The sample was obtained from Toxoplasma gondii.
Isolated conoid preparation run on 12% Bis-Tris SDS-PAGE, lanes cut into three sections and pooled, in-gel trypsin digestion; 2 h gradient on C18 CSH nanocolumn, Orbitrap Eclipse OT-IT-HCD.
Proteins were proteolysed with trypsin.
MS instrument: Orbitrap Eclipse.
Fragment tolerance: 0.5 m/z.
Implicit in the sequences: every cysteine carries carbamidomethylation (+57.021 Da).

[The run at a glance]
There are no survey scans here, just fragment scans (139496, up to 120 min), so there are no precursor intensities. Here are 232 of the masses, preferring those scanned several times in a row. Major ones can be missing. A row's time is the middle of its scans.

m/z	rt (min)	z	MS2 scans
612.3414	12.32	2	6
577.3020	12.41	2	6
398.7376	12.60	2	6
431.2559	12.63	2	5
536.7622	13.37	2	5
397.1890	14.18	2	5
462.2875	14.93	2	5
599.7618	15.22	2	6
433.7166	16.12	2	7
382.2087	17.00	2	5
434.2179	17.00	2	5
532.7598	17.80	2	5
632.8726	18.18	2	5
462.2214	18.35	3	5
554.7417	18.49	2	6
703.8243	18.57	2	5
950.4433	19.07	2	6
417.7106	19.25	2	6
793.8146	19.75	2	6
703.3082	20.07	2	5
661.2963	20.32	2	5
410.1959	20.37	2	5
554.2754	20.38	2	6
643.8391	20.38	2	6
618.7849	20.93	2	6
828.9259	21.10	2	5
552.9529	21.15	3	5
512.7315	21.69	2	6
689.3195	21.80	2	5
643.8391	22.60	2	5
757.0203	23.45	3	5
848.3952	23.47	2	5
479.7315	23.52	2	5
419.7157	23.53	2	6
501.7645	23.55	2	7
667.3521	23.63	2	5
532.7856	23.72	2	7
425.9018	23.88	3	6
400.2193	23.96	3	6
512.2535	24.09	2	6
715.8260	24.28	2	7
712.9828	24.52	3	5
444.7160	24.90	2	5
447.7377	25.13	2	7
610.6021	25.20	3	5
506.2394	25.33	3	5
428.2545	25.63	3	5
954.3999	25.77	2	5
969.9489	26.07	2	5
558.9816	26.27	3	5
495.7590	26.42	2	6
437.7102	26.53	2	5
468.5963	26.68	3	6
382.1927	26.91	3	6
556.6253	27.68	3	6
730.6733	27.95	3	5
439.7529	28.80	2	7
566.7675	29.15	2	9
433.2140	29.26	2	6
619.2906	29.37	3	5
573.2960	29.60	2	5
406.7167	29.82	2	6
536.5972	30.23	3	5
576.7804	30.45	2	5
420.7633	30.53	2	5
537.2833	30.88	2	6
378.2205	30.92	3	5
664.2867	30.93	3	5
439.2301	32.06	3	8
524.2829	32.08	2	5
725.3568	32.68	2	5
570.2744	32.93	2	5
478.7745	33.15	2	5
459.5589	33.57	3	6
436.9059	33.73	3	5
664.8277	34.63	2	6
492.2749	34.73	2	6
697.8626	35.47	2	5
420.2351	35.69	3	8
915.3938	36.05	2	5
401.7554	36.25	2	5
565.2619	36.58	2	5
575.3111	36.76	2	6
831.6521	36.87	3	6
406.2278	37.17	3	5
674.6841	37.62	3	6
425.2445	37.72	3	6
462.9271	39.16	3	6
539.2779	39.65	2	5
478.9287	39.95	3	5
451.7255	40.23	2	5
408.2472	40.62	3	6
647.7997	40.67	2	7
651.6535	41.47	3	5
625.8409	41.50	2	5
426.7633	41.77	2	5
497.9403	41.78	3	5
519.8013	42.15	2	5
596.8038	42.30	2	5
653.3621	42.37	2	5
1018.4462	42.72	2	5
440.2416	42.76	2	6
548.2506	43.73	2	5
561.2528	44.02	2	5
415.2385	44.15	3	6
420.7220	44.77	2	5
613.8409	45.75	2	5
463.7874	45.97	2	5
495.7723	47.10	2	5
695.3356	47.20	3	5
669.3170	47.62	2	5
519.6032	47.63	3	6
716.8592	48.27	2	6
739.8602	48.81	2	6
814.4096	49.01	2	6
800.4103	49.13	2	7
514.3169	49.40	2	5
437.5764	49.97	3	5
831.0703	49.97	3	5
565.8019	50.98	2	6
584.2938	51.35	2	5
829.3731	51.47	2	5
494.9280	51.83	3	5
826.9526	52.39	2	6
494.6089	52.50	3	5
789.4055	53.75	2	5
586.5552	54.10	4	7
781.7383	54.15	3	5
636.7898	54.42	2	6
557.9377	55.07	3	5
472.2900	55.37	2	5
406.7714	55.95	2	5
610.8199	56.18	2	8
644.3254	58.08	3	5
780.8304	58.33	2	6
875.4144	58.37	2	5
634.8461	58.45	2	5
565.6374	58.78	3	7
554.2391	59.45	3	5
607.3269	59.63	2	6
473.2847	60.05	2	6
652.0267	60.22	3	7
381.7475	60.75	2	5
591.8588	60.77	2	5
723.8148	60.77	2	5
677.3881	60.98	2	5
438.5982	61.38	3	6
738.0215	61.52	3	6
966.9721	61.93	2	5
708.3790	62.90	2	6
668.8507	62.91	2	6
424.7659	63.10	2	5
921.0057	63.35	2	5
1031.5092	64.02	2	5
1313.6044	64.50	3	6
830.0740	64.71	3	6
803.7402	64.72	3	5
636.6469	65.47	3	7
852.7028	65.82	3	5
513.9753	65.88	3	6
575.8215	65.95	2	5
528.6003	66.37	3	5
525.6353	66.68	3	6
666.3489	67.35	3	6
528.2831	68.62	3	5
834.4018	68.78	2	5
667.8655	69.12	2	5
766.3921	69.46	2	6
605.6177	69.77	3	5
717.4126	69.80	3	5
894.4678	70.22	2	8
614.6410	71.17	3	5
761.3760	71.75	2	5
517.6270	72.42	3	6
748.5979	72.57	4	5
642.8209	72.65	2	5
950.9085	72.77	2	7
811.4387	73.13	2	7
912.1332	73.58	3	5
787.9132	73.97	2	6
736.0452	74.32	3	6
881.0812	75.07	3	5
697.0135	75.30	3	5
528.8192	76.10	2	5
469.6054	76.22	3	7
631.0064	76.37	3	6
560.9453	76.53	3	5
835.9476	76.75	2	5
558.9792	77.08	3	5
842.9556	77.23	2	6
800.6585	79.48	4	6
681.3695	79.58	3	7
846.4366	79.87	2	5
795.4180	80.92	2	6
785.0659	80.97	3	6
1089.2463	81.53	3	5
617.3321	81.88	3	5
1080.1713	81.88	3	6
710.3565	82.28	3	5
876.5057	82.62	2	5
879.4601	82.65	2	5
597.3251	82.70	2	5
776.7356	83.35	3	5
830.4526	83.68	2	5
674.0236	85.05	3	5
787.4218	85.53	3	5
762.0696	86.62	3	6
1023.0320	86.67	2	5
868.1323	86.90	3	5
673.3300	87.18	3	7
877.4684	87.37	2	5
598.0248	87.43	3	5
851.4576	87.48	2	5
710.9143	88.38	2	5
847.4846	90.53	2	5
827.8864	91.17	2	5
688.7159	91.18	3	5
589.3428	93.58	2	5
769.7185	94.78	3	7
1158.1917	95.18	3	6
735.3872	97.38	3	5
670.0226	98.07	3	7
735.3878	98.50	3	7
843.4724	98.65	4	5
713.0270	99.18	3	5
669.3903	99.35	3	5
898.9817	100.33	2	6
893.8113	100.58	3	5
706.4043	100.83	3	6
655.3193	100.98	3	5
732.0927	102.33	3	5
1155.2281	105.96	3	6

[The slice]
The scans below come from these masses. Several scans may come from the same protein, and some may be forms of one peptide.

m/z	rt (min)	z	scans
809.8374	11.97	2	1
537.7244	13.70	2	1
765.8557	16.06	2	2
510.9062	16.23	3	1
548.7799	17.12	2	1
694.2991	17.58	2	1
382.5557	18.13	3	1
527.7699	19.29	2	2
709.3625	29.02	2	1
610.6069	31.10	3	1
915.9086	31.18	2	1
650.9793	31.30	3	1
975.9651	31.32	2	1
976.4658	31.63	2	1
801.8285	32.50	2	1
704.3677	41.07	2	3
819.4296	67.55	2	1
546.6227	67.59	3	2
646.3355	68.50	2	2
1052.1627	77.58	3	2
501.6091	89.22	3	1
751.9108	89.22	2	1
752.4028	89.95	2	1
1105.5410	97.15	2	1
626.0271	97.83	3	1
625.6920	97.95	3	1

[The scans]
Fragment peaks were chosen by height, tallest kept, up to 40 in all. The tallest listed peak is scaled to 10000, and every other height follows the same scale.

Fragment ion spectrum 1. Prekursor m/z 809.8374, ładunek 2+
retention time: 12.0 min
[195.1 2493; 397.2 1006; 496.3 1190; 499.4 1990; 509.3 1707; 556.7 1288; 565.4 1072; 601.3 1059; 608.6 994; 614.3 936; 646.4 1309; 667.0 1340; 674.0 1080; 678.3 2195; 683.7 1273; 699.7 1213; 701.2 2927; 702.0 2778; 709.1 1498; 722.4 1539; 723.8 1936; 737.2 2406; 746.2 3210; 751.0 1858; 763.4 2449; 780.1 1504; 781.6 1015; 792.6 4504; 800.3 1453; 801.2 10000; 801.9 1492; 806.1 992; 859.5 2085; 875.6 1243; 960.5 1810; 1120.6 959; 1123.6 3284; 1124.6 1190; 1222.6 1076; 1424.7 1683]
Possible peptides:
1) GHSDVYTHECGSGGR	confident
Identified fragments: {"722.4": "y7", "859.5": "y8", "960.5": "y9", "1123.6": "y10", "1222.6": "y11", "1424.7": "y13", "781.6": "y14²⁺", "195.1": "b2", "397.2": "b4", "496.3": "b5", "801.2": "precursor-H2O²⁺", "1124.6": "y10 13C"}

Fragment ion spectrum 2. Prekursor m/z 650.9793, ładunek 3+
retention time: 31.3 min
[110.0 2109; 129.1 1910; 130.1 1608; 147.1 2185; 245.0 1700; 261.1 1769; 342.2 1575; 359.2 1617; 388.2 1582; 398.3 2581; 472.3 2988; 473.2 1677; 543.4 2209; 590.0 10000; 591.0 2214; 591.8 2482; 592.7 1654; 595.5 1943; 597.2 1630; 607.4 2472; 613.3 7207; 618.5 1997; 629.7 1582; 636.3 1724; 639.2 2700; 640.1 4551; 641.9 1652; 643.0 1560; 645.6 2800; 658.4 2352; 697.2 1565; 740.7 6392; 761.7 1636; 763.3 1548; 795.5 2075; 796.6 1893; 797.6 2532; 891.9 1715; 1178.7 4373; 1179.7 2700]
Possible peptides:
1) NPM[Oxidation]LSDVPASQHDAPVEK	confident
Identified fragments: {"147.1": "y1", "543.4": "y5", "658.4": "y6", "795.5": "y7", "398.3": "y7²⁺", "1178.7": "y11", "590.0": "y11²⁺", "697.2": "y13²⁺", "613.3": "y17³⁺", "359.2": "b3", "129.1": "y1-H2O", "342.2": "b3-NH3", "472.3": "y4 or b4", "740.7": "y14²⁺ or b14²⁺", "110.0": "immonium H", "1179.7": "y11 13C"}

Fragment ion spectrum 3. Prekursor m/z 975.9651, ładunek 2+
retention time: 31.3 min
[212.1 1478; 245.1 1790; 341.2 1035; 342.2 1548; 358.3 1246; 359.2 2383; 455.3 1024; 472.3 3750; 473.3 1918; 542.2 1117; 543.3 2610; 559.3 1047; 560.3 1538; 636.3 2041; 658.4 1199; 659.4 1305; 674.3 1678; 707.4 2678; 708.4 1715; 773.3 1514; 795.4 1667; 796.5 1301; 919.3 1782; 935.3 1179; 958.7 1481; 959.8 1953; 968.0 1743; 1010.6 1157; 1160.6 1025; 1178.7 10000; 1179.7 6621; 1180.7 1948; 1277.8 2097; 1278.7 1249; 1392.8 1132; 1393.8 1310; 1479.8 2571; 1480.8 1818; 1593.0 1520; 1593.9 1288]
Same neutral mass as scan 2, in a different charge state and at about the same time. The peaks in common include that scan's b3, y5, y6, y7 and y11.
Possible peptides:
1) NPM[Oxidation]LSDVPASQHDAPVEK	confident
Identified fragments: {"543.3": "y5", "658.4": "y6", "795.4": "y7", "1010.6": "y9", "1178.7": "y11", "1277.8": "y12", "1392.8": "y13", "1593.0": "y15", "919.3": "y17²⁺", "212.1": "b2", "359.2": "b3", "559.3": "b5", "674.3": "b6", "773.3": "b7", "358.3": "y3-NH3", "1160.6": "y11-H2O", "341.2": "b3-H2O", "342.2": "b3-NH3", "542.2": "b5-NH3", "455.3": "b4-NH3 or y4-NH3", "472.3": "b4 or y4", "1479.8": "y14 or b14", "1179.7": "y11 13C", "1278.7": "y12 13C", "1593.9": "y15 13C"}

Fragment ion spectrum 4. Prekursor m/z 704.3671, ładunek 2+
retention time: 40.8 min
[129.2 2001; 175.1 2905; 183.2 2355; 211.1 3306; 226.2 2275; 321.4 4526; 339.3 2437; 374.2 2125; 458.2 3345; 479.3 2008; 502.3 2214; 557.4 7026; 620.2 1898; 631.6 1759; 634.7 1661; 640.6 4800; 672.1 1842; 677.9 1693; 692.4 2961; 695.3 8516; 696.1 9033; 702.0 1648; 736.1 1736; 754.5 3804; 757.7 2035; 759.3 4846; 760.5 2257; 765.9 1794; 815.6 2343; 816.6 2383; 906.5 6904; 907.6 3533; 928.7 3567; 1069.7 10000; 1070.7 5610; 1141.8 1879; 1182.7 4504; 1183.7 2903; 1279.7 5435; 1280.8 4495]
Possible peptides:
1) KPIYFSDVPGER	confident
Identified fragments: {"175.1": "y1", "458.2": "y4", "557.4": "y5", "759.3": "y7", "906.5": "y8", "1069.7": "y9", "1182.7": "y10", "1279.7": "y11", "640.6": "y11²⁺", "226.2": "b2", "339.3": "b3", "502.3": "b4", "321.4": "b3-H2O", "631.6": "b5-H2O or y11-H2O²⁺", "695.3": "precursor-H2O²⁺", "760.5": "y7 13C", "907.6": "y8 13C", "1070.7": "y9 13C", "1183.7": "y10 13C", "1280.8": "y11 13C"}

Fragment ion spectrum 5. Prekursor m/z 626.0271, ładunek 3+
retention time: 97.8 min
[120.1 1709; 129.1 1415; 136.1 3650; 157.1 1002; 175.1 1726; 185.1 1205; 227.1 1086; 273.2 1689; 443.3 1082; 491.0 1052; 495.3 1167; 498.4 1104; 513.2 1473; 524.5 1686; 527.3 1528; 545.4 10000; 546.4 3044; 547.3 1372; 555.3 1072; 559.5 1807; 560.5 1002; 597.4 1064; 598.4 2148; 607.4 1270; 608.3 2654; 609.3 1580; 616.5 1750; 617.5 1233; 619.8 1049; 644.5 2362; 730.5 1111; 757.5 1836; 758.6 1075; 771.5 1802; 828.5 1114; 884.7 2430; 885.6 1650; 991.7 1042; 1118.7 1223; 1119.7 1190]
Possible peptides:
1) SEKLEALLYALVPSVSR with an M+1 precursor	confident
Identified fragments: {"175.1": "y1", "545.4": "y5", "273.2": "y5²⁺", "644.5": "y6", "757.5": "y7", "828.5": "y8", "991.7": "y9", "771.5": "b7", "884.7": "b8", "524.5": "b9²⁺", "1118.7": "b10", "616.5": "b11²⁺", "157.1": "y1-H2O", "527.3": "y5-H2O", "619.8": "precursor-H2O³⁺", "136.1": "immonium Y", "546.4": "y5 13C", "758.6": "y7 13C", "885.6": "b8 13C"}

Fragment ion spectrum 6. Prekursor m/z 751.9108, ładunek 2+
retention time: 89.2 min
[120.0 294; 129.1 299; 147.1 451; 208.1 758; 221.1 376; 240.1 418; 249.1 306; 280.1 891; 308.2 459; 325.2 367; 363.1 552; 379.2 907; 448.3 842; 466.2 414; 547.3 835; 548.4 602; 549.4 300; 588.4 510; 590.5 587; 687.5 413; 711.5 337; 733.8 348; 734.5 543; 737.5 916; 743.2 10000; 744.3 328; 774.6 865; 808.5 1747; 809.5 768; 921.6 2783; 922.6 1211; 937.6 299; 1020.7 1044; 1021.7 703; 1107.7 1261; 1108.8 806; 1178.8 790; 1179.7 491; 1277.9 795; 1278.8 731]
Possible peptides:
1) QPVASVLAFFNGPR	confident
Identified fragments: {"590.5": "y5", "737.5": "y6", "808.5": "y7", "921.6": "y8", "1020.7": "y9", "1107.7": "y10", "1178.8": "y11", "1277.9": "y12", "325.2": "b3", "208.1": "b2-H2O", "308.2": "b3-NH3", "379.2": "b4-NH3", "466.2": "b5-NH3", "743.2": "precursor-H2O²⁺", "120.0": "immonium F", "809.5": "y7 13C", "922.6": "y8 13C", "1021.7": "y9 13C", "1108.8": "y10 13C", "1179.7": "y11 13C", "1278.8": "y12 13C"}

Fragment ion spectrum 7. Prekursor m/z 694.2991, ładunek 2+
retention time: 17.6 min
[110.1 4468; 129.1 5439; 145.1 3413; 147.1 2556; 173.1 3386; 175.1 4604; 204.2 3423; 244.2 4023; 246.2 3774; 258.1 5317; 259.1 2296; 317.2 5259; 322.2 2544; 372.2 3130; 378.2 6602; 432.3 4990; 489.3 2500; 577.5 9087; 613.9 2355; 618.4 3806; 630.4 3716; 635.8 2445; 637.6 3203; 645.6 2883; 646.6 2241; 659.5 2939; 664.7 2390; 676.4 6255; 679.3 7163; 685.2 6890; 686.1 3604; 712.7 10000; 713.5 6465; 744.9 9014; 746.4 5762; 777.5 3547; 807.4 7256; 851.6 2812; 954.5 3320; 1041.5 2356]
Possible peptides:
1) TASSSFGCTGADAR	confident
Identified fragments: {"175.1": "y1", "246.2": "y2", "432.3": "y4", "489.3": "y5", "807.4": "y8", "954.5": "y9", "1041.5": "y10", "173.1": "b2", "145.1": "a2", "685.2": "precursor-H2O²⁺"}

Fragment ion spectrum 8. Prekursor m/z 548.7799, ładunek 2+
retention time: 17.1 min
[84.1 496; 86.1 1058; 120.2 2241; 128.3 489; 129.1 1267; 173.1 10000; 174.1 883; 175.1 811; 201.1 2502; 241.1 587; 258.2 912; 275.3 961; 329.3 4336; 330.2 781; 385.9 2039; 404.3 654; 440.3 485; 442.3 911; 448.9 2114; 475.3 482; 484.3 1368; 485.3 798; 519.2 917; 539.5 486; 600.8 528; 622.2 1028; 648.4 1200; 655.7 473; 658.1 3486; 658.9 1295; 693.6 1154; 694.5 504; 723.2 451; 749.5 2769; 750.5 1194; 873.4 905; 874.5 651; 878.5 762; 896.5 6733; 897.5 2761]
Possible peptides:
1) SIFTEDEKK	confident
Identified fragments: {"275.3": "y2", "404.3": "y3", "519.2": "y4", "648.4": "y5", "749.5": "y6", "896.5": "y7", "448.9": "y7²⁺", "201.1": "b2", "693.6": "b6", "129.1": "y1-H2O", "258.2": "y2-NH3", "878.5": "y7-H2O", "173.1": "a2", "86.1": "immonium L/I", "120.2": "immonium F", "694.5": "b6 13C", "750.5": "y6 13C", "897.5": "y7 13C"}

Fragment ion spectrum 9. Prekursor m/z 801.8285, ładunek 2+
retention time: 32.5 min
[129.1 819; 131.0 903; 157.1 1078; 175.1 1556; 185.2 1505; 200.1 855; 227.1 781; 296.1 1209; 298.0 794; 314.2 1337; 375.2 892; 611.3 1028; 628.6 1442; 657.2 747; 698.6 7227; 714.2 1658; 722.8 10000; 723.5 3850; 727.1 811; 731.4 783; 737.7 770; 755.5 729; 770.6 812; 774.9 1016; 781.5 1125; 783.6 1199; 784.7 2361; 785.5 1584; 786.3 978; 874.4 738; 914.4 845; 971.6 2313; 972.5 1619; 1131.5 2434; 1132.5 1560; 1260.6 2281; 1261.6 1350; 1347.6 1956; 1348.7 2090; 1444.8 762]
Possible peptides:
1) SAPSECGESSYSWR	confident
Identified fragments: {"175.1": "y1", "611.3": "y4", "698.6": "y5", "914.4": "y7", "971.6": "y8", "1131.5": "y9", "1260.6": "y10", "1347.6": "y11", "1444.8": "y12", "722.8": "y12²⁺", "157.1": "y1-H2O", "131.0": "a2", "972.5": "y8 13C", "1132.5": "y9 13C", "1261.6": "y10 13C"}

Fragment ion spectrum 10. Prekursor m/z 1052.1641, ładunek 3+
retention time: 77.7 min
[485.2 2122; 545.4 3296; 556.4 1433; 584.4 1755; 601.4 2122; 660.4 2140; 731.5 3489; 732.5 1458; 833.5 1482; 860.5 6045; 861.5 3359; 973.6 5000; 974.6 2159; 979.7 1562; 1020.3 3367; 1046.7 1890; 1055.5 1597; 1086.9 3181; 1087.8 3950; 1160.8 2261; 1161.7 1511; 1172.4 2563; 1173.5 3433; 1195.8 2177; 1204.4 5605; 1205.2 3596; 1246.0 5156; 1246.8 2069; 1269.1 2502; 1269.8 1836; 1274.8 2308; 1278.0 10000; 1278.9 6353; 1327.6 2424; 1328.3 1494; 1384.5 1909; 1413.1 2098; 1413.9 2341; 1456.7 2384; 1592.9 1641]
Possible peptides:
1) AATSGNVFSFAGSHVEGNM[Oxidation]TSLIEADQEIR	confident
Identified fragments: {"545.4": "y4", "660.4": "y5", "731.5": "y6", "860.5": "y7", "973.6": "y8", "1173.5": "y10", "1274.8": "y11", "1592.9": "y14", "979.7": "y17²⁺", "1160.8": "y21²⁺", "1204.4": "y22²⁺", "1278.0": "y23²⁺", "1327.6": "y24²⁺", "1384.5": "y25²⁺", "1413.1": "y26²⁺", "601.4": "b7", "485.2": "b6-NH3", "584.4": "b7-NH3", "1086.9": "y9 or y20²⁺", "732.5": "y6 13C", "974.6": "y8 13C"}

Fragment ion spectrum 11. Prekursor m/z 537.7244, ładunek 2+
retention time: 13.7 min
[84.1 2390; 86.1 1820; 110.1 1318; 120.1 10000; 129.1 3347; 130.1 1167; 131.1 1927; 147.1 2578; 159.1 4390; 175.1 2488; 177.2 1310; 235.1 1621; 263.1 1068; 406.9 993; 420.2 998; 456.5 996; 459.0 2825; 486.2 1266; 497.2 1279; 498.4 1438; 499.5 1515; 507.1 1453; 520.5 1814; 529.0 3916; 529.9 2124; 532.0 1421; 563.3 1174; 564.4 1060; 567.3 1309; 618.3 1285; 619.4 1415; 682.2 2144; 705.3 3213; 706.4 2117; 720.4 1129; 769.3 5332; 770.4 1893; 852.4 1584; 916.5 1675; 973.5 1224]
Possible peptides:
1) TGFSDM[Oxidation]GESK	confident
Identified fragments: {"147.1": "y1", "420.2": "y4", "567.3": "y5", "682.2": "y6", "769.3": "y7", "916.5": "y8", "459.0": "y8²⁺", "973.5": "y9", "159.1": "b2", "129.1": "y1-H2O", "131.1": "a2", "529.0": "precursor-H2O²⁺", "120.1": "immonium F", "770.4": "y7 13C"}

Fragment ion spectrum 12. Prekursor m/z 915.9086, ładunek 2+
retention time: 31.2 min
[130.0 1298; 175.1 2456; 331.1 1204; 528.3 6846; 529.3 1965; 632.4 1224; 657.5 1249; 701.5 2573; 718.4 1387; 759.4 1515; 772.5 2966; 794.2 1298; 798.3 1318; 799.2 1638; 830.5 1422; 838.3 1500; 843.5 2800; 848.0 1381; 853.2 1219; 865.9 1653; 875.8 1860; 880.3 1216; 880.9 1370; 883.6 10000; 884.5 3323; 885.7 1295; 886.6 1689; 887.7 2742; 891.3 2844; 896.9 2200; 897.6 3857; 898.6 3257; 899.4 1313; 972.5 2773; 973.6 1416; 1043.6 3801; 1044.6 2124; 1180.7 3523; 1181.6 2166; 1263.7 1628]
Possible peptides:
1) GLCATM[Oxidation]HAEWEPQQR with an M+1 precursor	confident
Identified fragments: {"175.1": "y1", "528.3": "y4", "657.5": "y5", "843.5": "y6", "972.5": "y7", "1043.6": "y8", "1180.7": "y9", "331.1": "b3", "632.4": "b6-H2O", "759.4": "a7", "830.5": "y13²⁺ or a8", "529.3": "y4 13C", "973.6": "y7 13C", "1044.6": "y8 13C", "1181.6": "y9 13C"}

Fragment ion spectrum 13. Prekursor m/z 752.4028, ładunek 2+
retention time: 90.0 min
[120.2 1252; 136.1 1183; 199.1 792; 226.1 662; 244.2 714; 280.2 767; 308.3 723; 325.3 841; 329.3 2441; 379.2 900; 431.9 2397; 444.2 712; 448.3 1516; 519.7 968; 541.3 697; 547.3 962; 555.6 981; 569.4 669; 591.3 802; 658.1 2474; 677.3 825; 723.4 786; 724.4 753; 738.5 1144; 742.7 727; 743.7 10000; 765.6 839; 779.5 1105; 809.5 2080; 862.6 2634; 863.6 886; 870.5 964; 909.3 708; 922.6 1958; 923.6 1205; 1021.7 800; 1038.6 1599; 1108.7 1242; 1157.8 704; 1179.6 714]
Possible peptides:
1) QPVASVLAFFN[Deamidated]GPR	confident
Identified fragments: {"329.3": "y3", "444.2": "y4", "591.3": "y5", "738.5": "y6", "809.5": "y7", "922.6": "y8", "1021.7": "y9", "1108.7": "y10", "1179.6": "y11", "226.1": "b2", "325.3": "b3", "308.3": "b3-NH3", "379.2": "b4-NH3", "1157.8": "b11-H2O", "743.7": "precursor-H2O²⁺", "120.2": "immonium F", "923.6": "y8 13C"}

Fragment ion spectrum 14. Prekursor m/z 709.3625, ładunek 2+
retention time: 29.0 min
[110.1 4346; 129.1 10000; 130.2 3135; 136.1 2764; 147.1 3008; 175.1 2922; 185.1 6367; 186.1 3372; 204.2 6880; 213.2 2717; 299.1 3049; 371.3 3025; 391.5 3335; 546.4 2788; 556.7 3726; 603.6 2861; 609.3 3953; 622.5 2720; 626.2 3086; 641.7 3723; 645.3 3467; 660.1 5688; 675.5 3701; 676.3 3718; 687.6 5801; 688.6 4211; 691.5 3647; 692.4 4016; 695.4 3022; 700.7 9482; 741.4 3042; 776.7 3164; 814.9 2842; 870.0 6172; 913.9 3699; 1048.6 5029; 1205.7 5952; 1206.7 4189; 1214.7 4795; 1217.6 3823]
Possible peptides:
1) VIDELREETEGK	fairly confident
Identified fragments: {"147.1": "y1", "204.2": "y2", "692.4": "y6", "1205.7": "y10", "603.6": "y10²⁺", "660.1": "y11²⁺", "213.2": "b2", "1214.7": "b10", "129.1": "y1-H2O", "185.1": "a2", "700.7": "precursor-H2O²⁺", "1206.7": "y10 13C"}

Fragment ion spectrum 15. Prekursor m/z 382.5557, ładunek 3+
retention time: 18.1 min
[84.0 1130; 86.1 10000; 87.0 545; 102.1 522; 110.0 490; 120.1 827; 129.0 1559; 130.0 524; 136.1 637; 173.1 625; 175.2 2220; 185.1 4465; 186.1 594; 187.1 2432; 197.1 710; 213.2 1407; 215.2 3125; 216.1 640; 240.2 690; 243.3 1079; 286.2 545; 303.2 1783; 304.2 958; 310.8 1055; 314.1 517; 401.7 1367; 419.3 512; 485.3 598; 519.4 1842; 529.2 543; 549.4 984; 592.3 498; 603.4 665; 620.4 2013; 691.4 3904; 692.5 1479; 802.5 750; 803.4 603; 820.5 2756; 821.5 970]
Possible peptides:
1) LVLEATSEKR	confident
Identified fragments: {"175.2": "y1", "303.2": "y2", "519.4": "y4", "620.4": "y5", "310.8": "y5²⁺", "691.4": "y6", "820.5": "y7", "213.2": "b2", "286.2": "y2-NH3", "603.4": "y5-NH3", "802.5": "y7-H2O", "185.1": "a2", "86.1": "immonium L/I", "692.5": "y6 13C", "821.5": "y7 13C"}

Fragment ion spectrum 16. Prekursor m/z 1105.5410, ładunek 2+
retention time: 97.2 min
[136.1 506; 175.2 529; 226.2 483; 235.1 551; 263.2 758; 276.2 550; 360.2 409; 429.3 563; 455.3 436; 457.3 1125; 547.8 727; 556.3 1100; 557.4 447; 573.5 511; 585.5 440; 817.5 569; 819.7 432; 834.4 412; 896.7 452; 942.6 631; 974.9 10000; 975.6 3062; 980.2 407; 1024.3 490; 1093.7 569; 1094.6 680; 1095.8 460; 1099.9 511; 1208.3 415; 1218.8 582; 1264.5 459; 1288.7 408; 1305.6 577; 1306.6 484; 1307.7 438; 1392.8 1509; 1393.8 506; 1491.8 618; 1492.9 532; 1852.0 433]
Possible peptides:
1) VYPPYVVSSFESSTTFPFR	confident
Identified fragments: {"175.2": "y1", "942.6": "y8", "1305.6": "y11", "1392.8": "y12", "1491.8": "y13", "974.9": "y17²⁺", "263.2": "b2", "360.2": "b3", "457.3": "b4", "1288.7": "y11-NH3", "975.6": "b9-NH3", "235.1": "a2", "429.3": "a4", "136.1": "immonium Y", "1306.6": "y11 13C", "1393.8": "y12 13C", "1492.9": "y13 13C"}

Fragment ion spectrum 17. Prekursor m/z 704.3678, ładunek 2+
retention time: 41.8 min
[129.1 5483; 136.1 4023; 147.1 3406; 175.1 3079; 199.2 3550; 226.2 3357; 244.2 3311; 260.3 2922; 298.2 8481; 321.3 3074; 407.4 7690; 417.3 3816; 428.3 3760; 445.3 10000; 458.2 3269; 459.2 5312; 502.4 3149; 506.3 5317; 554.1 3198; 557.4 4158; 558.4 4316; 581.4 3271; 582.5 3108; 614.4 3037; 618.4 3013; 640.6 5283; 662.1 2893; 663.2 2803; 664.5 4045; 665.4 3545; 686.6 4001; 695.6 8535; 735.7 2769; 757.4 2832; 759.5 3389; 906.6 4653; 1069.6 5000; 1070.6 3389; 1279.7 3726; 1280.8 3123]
Same precursor as scan 4. Shared peaks include scan 4's y1, y4, y5, y7, y8, y9, y11 and y11²⁺.
Possible peptides:
1) KPIYFSDVPGER	confident
Identified fragments: {"175.1": "y1", "458.2": "y4", "557.4": "y5", "759.5": "y7", "906.6": "y8", "1069.6": "y9", "1279.7": "y11", "640.6": "y11²⁺", "226.2": "b2", "502.4": "b4", "321.3": "b3-H2O", "695.6": "precursor-H2O²⁺", "136.1": "immonium Y", "1070.6": "y9 13C", "1280.8": "y11 13C"}

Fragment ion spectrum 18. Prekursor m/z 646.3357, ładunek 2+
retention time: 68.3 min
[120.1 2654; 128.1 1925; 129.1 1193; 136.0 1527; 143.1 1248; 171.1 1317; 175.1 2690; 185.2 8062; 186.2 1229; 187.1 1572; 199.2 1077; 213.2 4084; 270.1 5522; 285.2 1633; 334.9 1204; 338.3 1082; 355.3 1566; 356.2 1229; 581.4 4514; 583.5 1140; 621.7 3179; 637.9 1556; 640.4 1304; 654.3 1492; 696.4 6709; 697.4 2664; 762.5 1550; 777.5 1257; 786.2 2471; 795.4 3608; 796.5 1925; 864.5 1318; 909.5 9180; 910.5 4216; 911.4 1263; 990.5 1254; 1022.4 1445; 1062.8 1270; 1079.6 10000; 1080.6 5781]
Possible peptides:
1) VLGLNVDGSFDR	confident
Identified fragments: {"175.1": "y1", "581.4": "y5", "696.4": "y6", "795.4": "y7", "909.5": "y8", "1079.6": "y10", "213.2": "b2", "270.1": "b3", "777.5": "y7-H2O", "185.2": "a2", "355.3": "a4", "120.1": "immonium F", "697.4": "y6 13C", "796.5": "y7 13C", "910.5": "y8 13C", "1080.6": "y10 13C"}

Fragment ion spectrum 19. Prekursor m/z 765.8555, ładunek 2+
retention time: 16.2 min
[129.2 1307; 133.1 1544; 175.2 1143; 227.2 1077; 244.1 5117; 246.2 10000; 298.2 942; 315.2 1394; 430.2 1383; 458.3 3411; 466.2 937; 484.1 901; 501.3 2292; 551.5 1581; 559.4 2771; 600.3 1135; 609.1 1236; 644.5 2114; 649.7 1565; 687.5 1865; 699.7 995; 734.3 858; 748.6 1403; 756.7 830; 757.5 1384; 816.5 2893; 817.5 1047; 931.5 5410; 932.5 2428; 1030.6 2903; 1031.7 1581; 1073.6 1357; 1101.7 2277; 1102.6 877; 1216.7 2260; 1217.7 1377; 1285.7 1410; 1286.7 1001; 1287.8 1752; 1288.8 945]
Possible peptides:
1) DQADAVDEKTPDAR	confident
Identified fragments: {"175.2": "y1", "246.2": "y2", "458.3": "y4", "559.4": "y5", "687.5": "y6", "816.5": "y7", "931.5": "y8", "466.2": "y8²⁺", "1030.6": "y9", "1101.7": "y10", "551.5": "y10²⁺", "1216.7": "y11", "609.1": "y11²⁺", "1287.8": "y12", "644.5": "y12²⁺", "244.1": "b2", "315.2": "b3", "430.2": "b4", "501.3": "b5", "600.3": "b6", "1073.6": "b10", "1285.7": "b12", "227.2": "b2-NH3", "298.2": "b3-NH3", "484.1": "b5-NH3", "756.7": "precursor-H2O²⁺", "817.5": "y7 13C", "932.5": "y8 13C", "1031.7": "y9 13C", "1102.6": "y10 13C", "1217.7": "y11 13C", "1286.7": "b12 13C", "1288.8": "y12 13C"}

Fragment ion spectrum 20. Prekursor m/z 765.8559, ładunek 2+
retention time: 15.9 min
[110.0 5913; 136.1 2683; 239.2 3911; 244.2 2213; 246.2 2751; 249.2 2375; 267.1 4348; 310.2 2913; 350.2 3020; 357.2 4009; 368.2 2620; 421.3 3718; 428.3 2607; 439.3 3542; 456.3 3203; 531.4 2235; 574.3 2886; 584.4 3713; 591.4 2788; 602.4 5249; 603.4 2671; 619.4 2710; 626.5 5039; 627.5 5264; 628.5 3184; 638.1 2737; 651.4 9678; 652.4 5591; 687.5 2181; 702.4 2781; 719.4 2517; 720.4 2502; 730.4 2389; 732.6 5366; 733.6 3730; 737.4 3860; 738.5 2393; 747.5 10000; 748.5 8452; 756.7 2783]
Same precursor as scan 19 and at about the same time. Shared peaks include that scan's b2, y2 and y6.
Possible peptides:
1) DQADAVDEKTPDAR	tentative
Identified fragments: {"246.2": "y2", "687.5": "y6", "244.2": "b2", "756.7": "precursor-H2O²⁺"}

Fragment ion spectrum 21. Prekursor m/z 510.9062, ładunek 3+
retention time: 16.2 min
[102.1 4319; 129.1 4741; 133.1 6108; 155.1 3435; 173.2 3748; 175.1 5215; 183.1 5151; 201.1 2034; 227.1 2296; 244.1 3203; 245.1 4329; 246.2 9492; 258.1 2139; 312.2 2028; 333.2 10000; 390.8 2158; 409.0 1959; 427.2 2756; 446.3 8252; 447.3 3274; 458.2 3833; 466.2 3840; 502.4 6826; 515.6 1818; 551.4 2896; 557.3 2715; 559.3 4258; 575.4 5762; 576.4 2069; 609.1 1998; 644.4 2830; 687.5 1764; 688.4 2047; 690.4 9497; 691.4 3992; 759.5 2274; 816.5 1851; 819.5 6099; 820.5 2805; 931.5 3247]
Same neutral mass as scan 19, at another charge and at about the same time. The peaks in common include scan 19's y5, y6, y7, y8, y8²⁺, y10²⁺, y11²⁺ and y12²⁺.
Possible peptides:
1) DQADAVDEKTPDAR	confident
Identified fragments: {"175.1": "y1", "246.2": "y2", "458.2": "y4", "559.3": "y5", "687.5": "y6", "816.5": "y7", "409.0": "y7²⁺", "931.5": "y8", "466.2": "y8²⁺", "515.6": "y9²⁺", "551.4": "y10²⁺", "609.1": "y11²⁺", "644.4": "y12²⁺", "244.1": "b2", "227.1": "b2-NH3"}

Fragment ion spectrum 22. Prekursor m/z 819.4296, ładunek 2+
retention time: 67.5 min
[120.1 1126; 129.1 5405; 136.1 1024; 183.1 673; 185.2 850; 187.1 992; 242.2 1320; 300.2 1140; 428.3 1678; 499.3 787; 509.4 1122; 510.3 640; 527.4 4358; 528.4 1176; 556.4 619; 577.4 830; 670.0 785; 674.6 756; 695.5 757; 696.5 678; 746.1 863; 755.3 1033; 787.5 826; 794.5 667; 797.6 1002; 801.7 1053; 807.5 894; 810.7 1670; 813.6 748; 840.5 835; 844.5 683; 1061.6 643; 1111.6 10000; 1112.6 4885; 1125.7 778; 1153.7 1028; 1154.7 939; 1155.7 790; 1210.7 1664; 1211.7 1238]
Possible peptides:
1) DALKVPSSPSSFFQK	fairly confident
Identified fragments: {"840.5": "y7", "1111.6": "y10", "556.4": "y10²⁺", "1210.7": "y11", "670.0": "y12²⁺", "187.1": "b2", "300.2": "b3", "428.3": "b4", "527.4": "b5", "129.1": "y1-H2O", "509.4": "b5-H2O", "810.7": "precursor-H2O²⁺", "120.1": "immonium F", "528.4": "b5 13C", "1112.6": "y10 13C", "1211.7": "y11 13C"}

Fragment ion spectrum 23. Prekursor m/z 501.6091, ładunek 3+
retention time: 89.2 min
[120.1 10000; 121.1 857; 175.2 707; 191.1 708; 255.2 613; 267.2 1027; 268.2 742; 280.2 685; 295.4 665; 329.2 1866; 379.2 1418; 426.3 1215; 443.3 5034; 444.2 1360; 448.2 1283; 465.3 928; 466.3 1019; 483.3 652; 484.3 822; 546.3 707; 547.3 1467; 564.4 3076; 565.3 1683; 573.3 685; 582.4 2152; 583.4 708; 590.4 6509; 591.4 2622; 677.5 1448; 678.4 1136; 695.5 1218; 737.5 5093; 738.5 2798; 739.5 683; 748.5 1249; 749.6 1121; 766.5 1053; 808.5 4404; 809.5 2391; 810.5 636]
Same neutral mass as scan 6, at another charge and at about the same time. The peaks in common include that scan's y5, y6 and y7.
Possible peptides:
1) QPVASVLAFFNGPR	confident
Identified fragments: {"175.2": "y1", "329.2": "y3", "443.3": "y4", "590.4": "y5", "737.5": "y6", "808.5": "y7", "483.3": "b5", "582.4": "b6", "695.5": "b7", "766.5": "b8", "255.2": "y2-NH3", "426.3": "y4-NH3", "573.3": "y5-NH3", "379.2": "b4-NH3", "465.3": "b5-H2O", "466.3": "b5-NH3", "564.4": "b6-H2O", "677.5": "b7-H2O", "748.5": "b8-H2O", "448.2": "b9-H2O²⁺", "120.1": "immonium F", "444.2": "y4 13C", "583.4": "b6 13C", "591.4": "y5 13C", "738.5": "y6 13C", "809.5": "y7 13C"}

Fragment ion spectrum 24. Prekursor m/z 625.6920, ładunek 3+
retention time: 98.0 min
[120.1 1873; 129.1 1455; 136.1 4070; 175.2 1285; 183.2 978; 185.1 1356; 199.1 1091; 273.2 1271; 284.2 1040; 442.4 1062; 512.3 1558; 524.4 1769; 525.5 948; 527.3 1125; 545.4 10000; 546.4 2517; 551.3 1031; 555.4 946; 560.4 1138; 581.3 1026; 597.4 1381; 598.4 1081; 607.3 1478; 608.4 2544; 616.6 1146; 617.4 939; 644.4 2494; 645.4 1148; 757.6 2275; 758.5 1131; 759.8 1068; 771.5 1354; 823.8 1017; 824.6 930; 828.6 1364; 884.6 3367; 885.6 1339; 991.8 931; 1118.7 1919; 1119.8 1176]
Possible peptides:
1) SEKLEALLYALVPSVSR	fairly confident
Identified fragments: {"175.2": "y1", "545.4": "y5", "273.2": "y5²⁺", "644.4": "y6", "757.6": "y7", "828.6": "y8", "991.8": "y9", "771.5": "b7", "884.6": "b8", "524.4": "b9²⁺", "1118.7": "b10", "616.6": "b11²⁺", "527.3": "y5-H2O", "199.1": "b2-H2O", "136.1": "immonium Y", "546.4": "y5 13C", "645.4": "y6 13C", "758.5": "y7 13C", "885.6": "b8 13C", "1119.8": "b10 13C"}

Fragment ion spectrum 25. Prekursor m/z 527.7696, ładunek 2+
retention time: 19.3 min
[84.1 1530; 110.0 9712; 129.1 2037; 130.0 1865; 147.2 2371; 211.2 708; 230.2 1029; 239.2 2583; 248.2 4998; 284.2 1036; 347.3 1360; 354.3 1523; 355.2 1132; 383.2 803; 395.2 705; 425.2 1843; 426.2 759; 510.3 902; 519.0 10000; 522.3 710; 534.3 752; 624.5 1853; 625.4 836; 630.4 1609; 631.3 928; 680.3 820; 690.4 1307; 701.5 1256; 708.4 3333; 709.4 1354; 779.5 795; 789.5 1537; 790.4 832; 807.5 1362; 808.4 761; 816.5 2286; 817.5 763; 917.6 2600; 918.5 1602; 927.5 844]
Possible peptides:
1) HTDAPWVTK	confident
Identified fragments: {"147.2": "y1", "248.2": "y2", "347.3": "y3", "630.4": "y5", "701.5": "y6", "816.5": "y7", "917.6": "y8", "239.2": "b2", "354.3": "b3", "425.2": "b4", "522.3": "b5", "708.4": "b6", "807.5": "b7", "129.1": "y1-H2O", "230.2": "y2-H2O", "690.4": "b6-H2O", "789.5": "b7-H2O", "395.2": "b7-H2O²⁺", "211.2": "a2", "779.5": "a7", "519.0": "precursor-H2O²⁺", "709.4": "b6 13C", "790.4": "b7-H2O 13C", "808.4": "b7 13C", "817.5": "y7 13C", "918.5": "y8 13C"}

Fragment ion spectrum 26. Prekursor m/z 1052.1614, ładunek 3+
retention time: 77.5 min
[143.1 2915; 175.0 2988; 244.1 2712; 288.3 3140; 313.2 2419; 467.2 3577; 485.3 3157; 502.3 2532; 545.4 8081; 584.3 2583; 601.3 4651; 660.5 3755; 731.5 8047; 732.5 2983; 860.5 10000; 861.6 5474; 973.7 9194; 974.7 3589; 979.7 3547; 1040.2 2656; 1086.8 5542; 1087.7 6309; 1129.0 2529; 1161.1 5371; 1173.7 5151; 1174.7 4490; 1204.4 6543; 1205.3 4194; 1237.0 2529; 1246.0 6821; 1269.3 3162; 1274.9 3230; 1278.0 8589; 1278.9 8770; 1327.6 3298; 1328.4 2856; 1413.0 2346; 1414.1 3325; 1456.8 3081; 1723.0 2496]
The same precursor as scan 10 and at about the same time. Shared peaks include scan 10's y8, y10, y11, y17²⁺, y22²⁺, y23²⁺, y24²⁺ and y26²⁺.
Possible peptides:
1) AATSGNVFSFAGSHVEGNM[Oxidation]TSLIEADQEIR	confident
Identified fragments: {"175.0": "y1", "288.3": "y2", "545.4": "y4", "660.5": "y5", "731.5": "y6", "860.5": "y7", "973.7": "y8", "1086.8": "y9", "1173.7": "y10", "1274.9": "y11", "979.7": "y17²⁺", "1204.4": "y22²⁺", "1278.0": "y23²⁺", "1327.6": "y24²⁺", "1413.0": "y26²⁺", "143.1": "b2", "244.1": "b3", "502.3": "b6", "601.3": "b7", "313.2": "b4-H2O", "584.3": "b7-NH3", "732.5": "y6 13C", "974.7": "y8 13C", "1174.7": "y10 13C"}

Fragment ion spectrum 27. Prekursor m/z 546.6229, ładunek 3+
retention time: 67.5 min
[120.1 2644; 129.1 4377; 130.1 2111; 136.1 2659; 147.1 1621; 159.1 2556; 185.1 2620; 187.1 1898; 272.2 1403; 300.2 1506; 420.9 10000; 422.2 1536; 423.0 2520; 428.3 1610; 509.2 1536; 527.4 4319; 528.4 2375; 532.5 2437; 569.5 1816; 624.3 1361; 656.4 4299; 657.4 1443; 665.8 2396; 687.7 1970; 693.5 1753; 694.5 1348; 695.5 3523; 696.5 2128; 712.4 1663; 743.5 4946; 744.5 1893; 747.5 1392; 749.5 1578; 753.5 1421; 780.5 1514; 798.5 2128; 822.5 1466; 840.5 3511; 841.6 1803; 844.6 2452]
The same neutral mass as scan 22, in a different charge state and at about the same time. Shared peaks include that scan's b2, b3, b4, b5 and y7.
Possible peptides:
1) DALKVPSSPSSFFQK	confident
Identified fragments: {"147.1": "y1", "422.2": "y3", "569.5": "y4", "656.4": "y5", "743.5": "y6", "840.5": "y7", "420.9": "y7²⁺", "187.1": "b2", "300.2": "b3", "428.3": "b4", "527.4": "b5", "624.3": "b6", "798.5": "b8", "129.1": "y1-H2O", "693.5": "b7-H2O", "780.5": "b8-H2O", "159.1": "a2", "272.2": "a3", "120.1": "immonium F", "657.4": "y5 13C", "744.5": "y6 13C", "841.6": "y7 13C"}

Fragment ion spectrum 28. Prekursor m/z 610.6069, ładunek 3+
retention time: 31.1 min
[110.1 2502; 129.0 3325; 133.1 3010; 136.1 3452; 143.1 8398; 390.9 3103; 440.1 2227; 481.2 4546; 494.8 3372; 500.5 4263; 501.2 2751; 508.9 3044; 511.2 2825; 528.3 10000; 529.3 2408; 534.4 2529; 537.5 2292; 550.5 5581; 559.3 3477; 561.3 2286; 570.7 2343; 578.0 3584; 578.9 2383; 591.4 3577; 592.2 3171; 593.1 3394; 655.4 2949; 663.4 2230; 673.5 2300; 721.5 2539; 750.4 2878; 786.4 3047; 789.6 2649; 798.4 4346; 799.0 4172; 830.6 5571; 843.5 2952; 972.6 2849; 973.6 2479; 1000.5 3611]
Possible peptides:
1) GLCATM[Oxidation]HAEWEPQQR	fairly confident
Identified fragments: {"528.3": "y4", "843.5": "y6", "972.6": "y7", "750.4": "y12²⁺", "830.6": "y13²⁺", "511.2": "y4-NH3", "655.4": "y10-H2O²⁺", "143.1": "a2", "110.1": "immonium H", "529.3": "y4 13C"}

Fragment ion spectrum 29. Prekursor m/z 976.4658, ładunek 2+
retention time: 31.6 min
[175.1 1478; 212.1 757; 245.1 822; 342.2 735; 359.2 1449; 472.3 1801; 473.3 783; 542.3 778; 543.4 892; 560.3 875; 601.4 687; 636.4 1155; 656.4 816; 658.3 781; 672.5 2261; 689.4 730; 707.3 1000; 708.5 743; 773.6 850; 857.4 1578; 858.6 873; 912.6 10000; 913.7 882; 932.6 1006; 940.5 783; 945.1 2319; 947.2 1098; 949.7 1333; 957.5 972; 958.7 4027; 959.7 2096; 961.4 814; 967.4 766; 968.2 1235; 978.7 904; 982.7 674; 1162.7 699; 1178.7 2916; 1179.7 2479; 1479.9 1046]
Possible peptides:
1) NPM[Oxidation]LSDVPASQHDAPVEK with an M+1 precursor	fairly confident
Identified fragments: {"543.4": "y5", "658.3": "y6", "1178.7": "y11", "1479.9": "y14", "212.1": "b2", "359.2": "b3", "773.6": "b7", "342.2": "b3-NH3", "542.3": "b5-NH3", "656.4": "b6-H2O", "472.3": "b4 or y4", "1179.7": "y11 13C"}

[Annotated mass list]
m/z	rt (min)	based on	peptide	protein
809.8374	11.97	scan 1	GHSDVYTHECGSGGR	Transmembrane protein (A0A7J6K8C0)
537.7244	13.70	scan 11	TGFSDM[Oxidation]GESK	Transmembrane protein (A0A7J6K8C0)
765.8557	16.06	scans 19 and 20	DQADAVDEKTPDAR	Transmembrane protein (A0A7J6K8C0)
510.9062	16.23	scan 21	DQADAVDEKTPDAR	Transmembrane protein (A0A7J6K8C0)
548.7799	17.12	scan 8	SIFTEDEKK	Transmembrane protein (A0A7J6K8C0)
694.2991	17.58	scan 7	TASSSFGCTGADAR	Transmembrane protein (A0A7J6K8C0)
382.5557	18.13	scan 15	LVLEATSEKR	Transmembrane protein (A0A7J6K8C0)
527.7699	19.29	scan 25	HTDAPWVTK	Transmembrane protein (A0A7J6K8C0)
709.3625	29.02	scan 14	VIDELREETEGK	Transmembrane protein (A0A7J6K8C0)
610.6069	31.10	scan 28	GLCATM[Oxidation]HAEWEPQQR	Transmembrane protein (A0A7J6K8C0)
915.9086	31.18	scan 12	GLCATM[Oxidation]HAEWEPQQR with an M+1 precursor	Transmembrane protein (A0A7J6K8C0)
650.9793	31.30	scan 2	NPM[Oxidation]LSDVPASQHDAPVEK	Transmembrane protein (A0A7J6K8C0)
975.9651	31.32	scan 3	NPM[Oxidation]LSDVPASQHDAPVEK	Transmembrane protein (A0A7J6K8C0)
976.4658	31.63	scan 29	NPM[Oxidation]LSDVPASQHDAPVEK with an M+1 precursor	Transmembrane protein (A0A7J6K8C0)
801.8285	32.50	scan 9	SAPSECGESSYSWR	Transmembrane protein (A0A7J6K8C0)
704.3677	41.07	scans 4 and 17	KPIYFSDVPGER	Transmembrane protein (A0A7J6K8C0)
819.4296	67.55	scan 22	DALKVPSSPSSFFQK	Transmembrane protein (A0A7J6K8C0)
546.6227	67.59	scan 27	DALKVPSSPSSFFQK	Transmembrane protein (A0A7J6K8C0)
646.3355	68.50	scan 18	VLGLNVDGSFDR	Transmembrane protein (A0A7J6K8C0)
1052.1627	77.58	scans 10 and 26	AATSGNVFSFAGSHVEGNM[Oxidation]TSLIEADQEIR	Transmembrane protein (A0A7J6K8C0)
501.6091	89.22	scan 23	QPVASVLAFFNGPR	Transmembrane protein (A0A7J6K8C0)
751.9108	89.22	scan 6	QPVASVLAFFNGPR	Transmembrane protein (A0A7J6K8C0)
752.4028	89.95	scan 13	QPVASVLAFFN[Deamidated]GPR	Transmembrane protein (A0A7J6K8C0)
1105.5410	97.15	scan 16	VYPPYVVSSFESSTTFPFR	Transmembrane protein (A0A7J6K8C0)
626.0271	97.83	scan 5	SEKLEALLYALVPSVSR with an M+1 precursor	Transmembrane protein (A0A7J6K8C0)
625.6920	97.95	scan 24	SEKLEALLYALVPSVSR	Transmembrane protein (A0A7J6K8C0)

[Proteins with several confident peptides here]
- Scans 1, 2, 3, 4, 5, 6, 7, 8, 9, 10, 11, 12, 13, 14, 15, 16, 17, 18, 19, 21, 22, 23, 24, 25, 26, 27, 28 and 29: 18 peptides of Transmembrane protein (TGRH88_024800, A0A7J6K8C0). These scans cover residues 142-155, 332-350, 355-372, 380-391, 399-434, 532-560, 629-658, 662-699, 707-716, 790-818, 903-914 and 987-998 of its 1015 residues. Scan 20 may belong here too.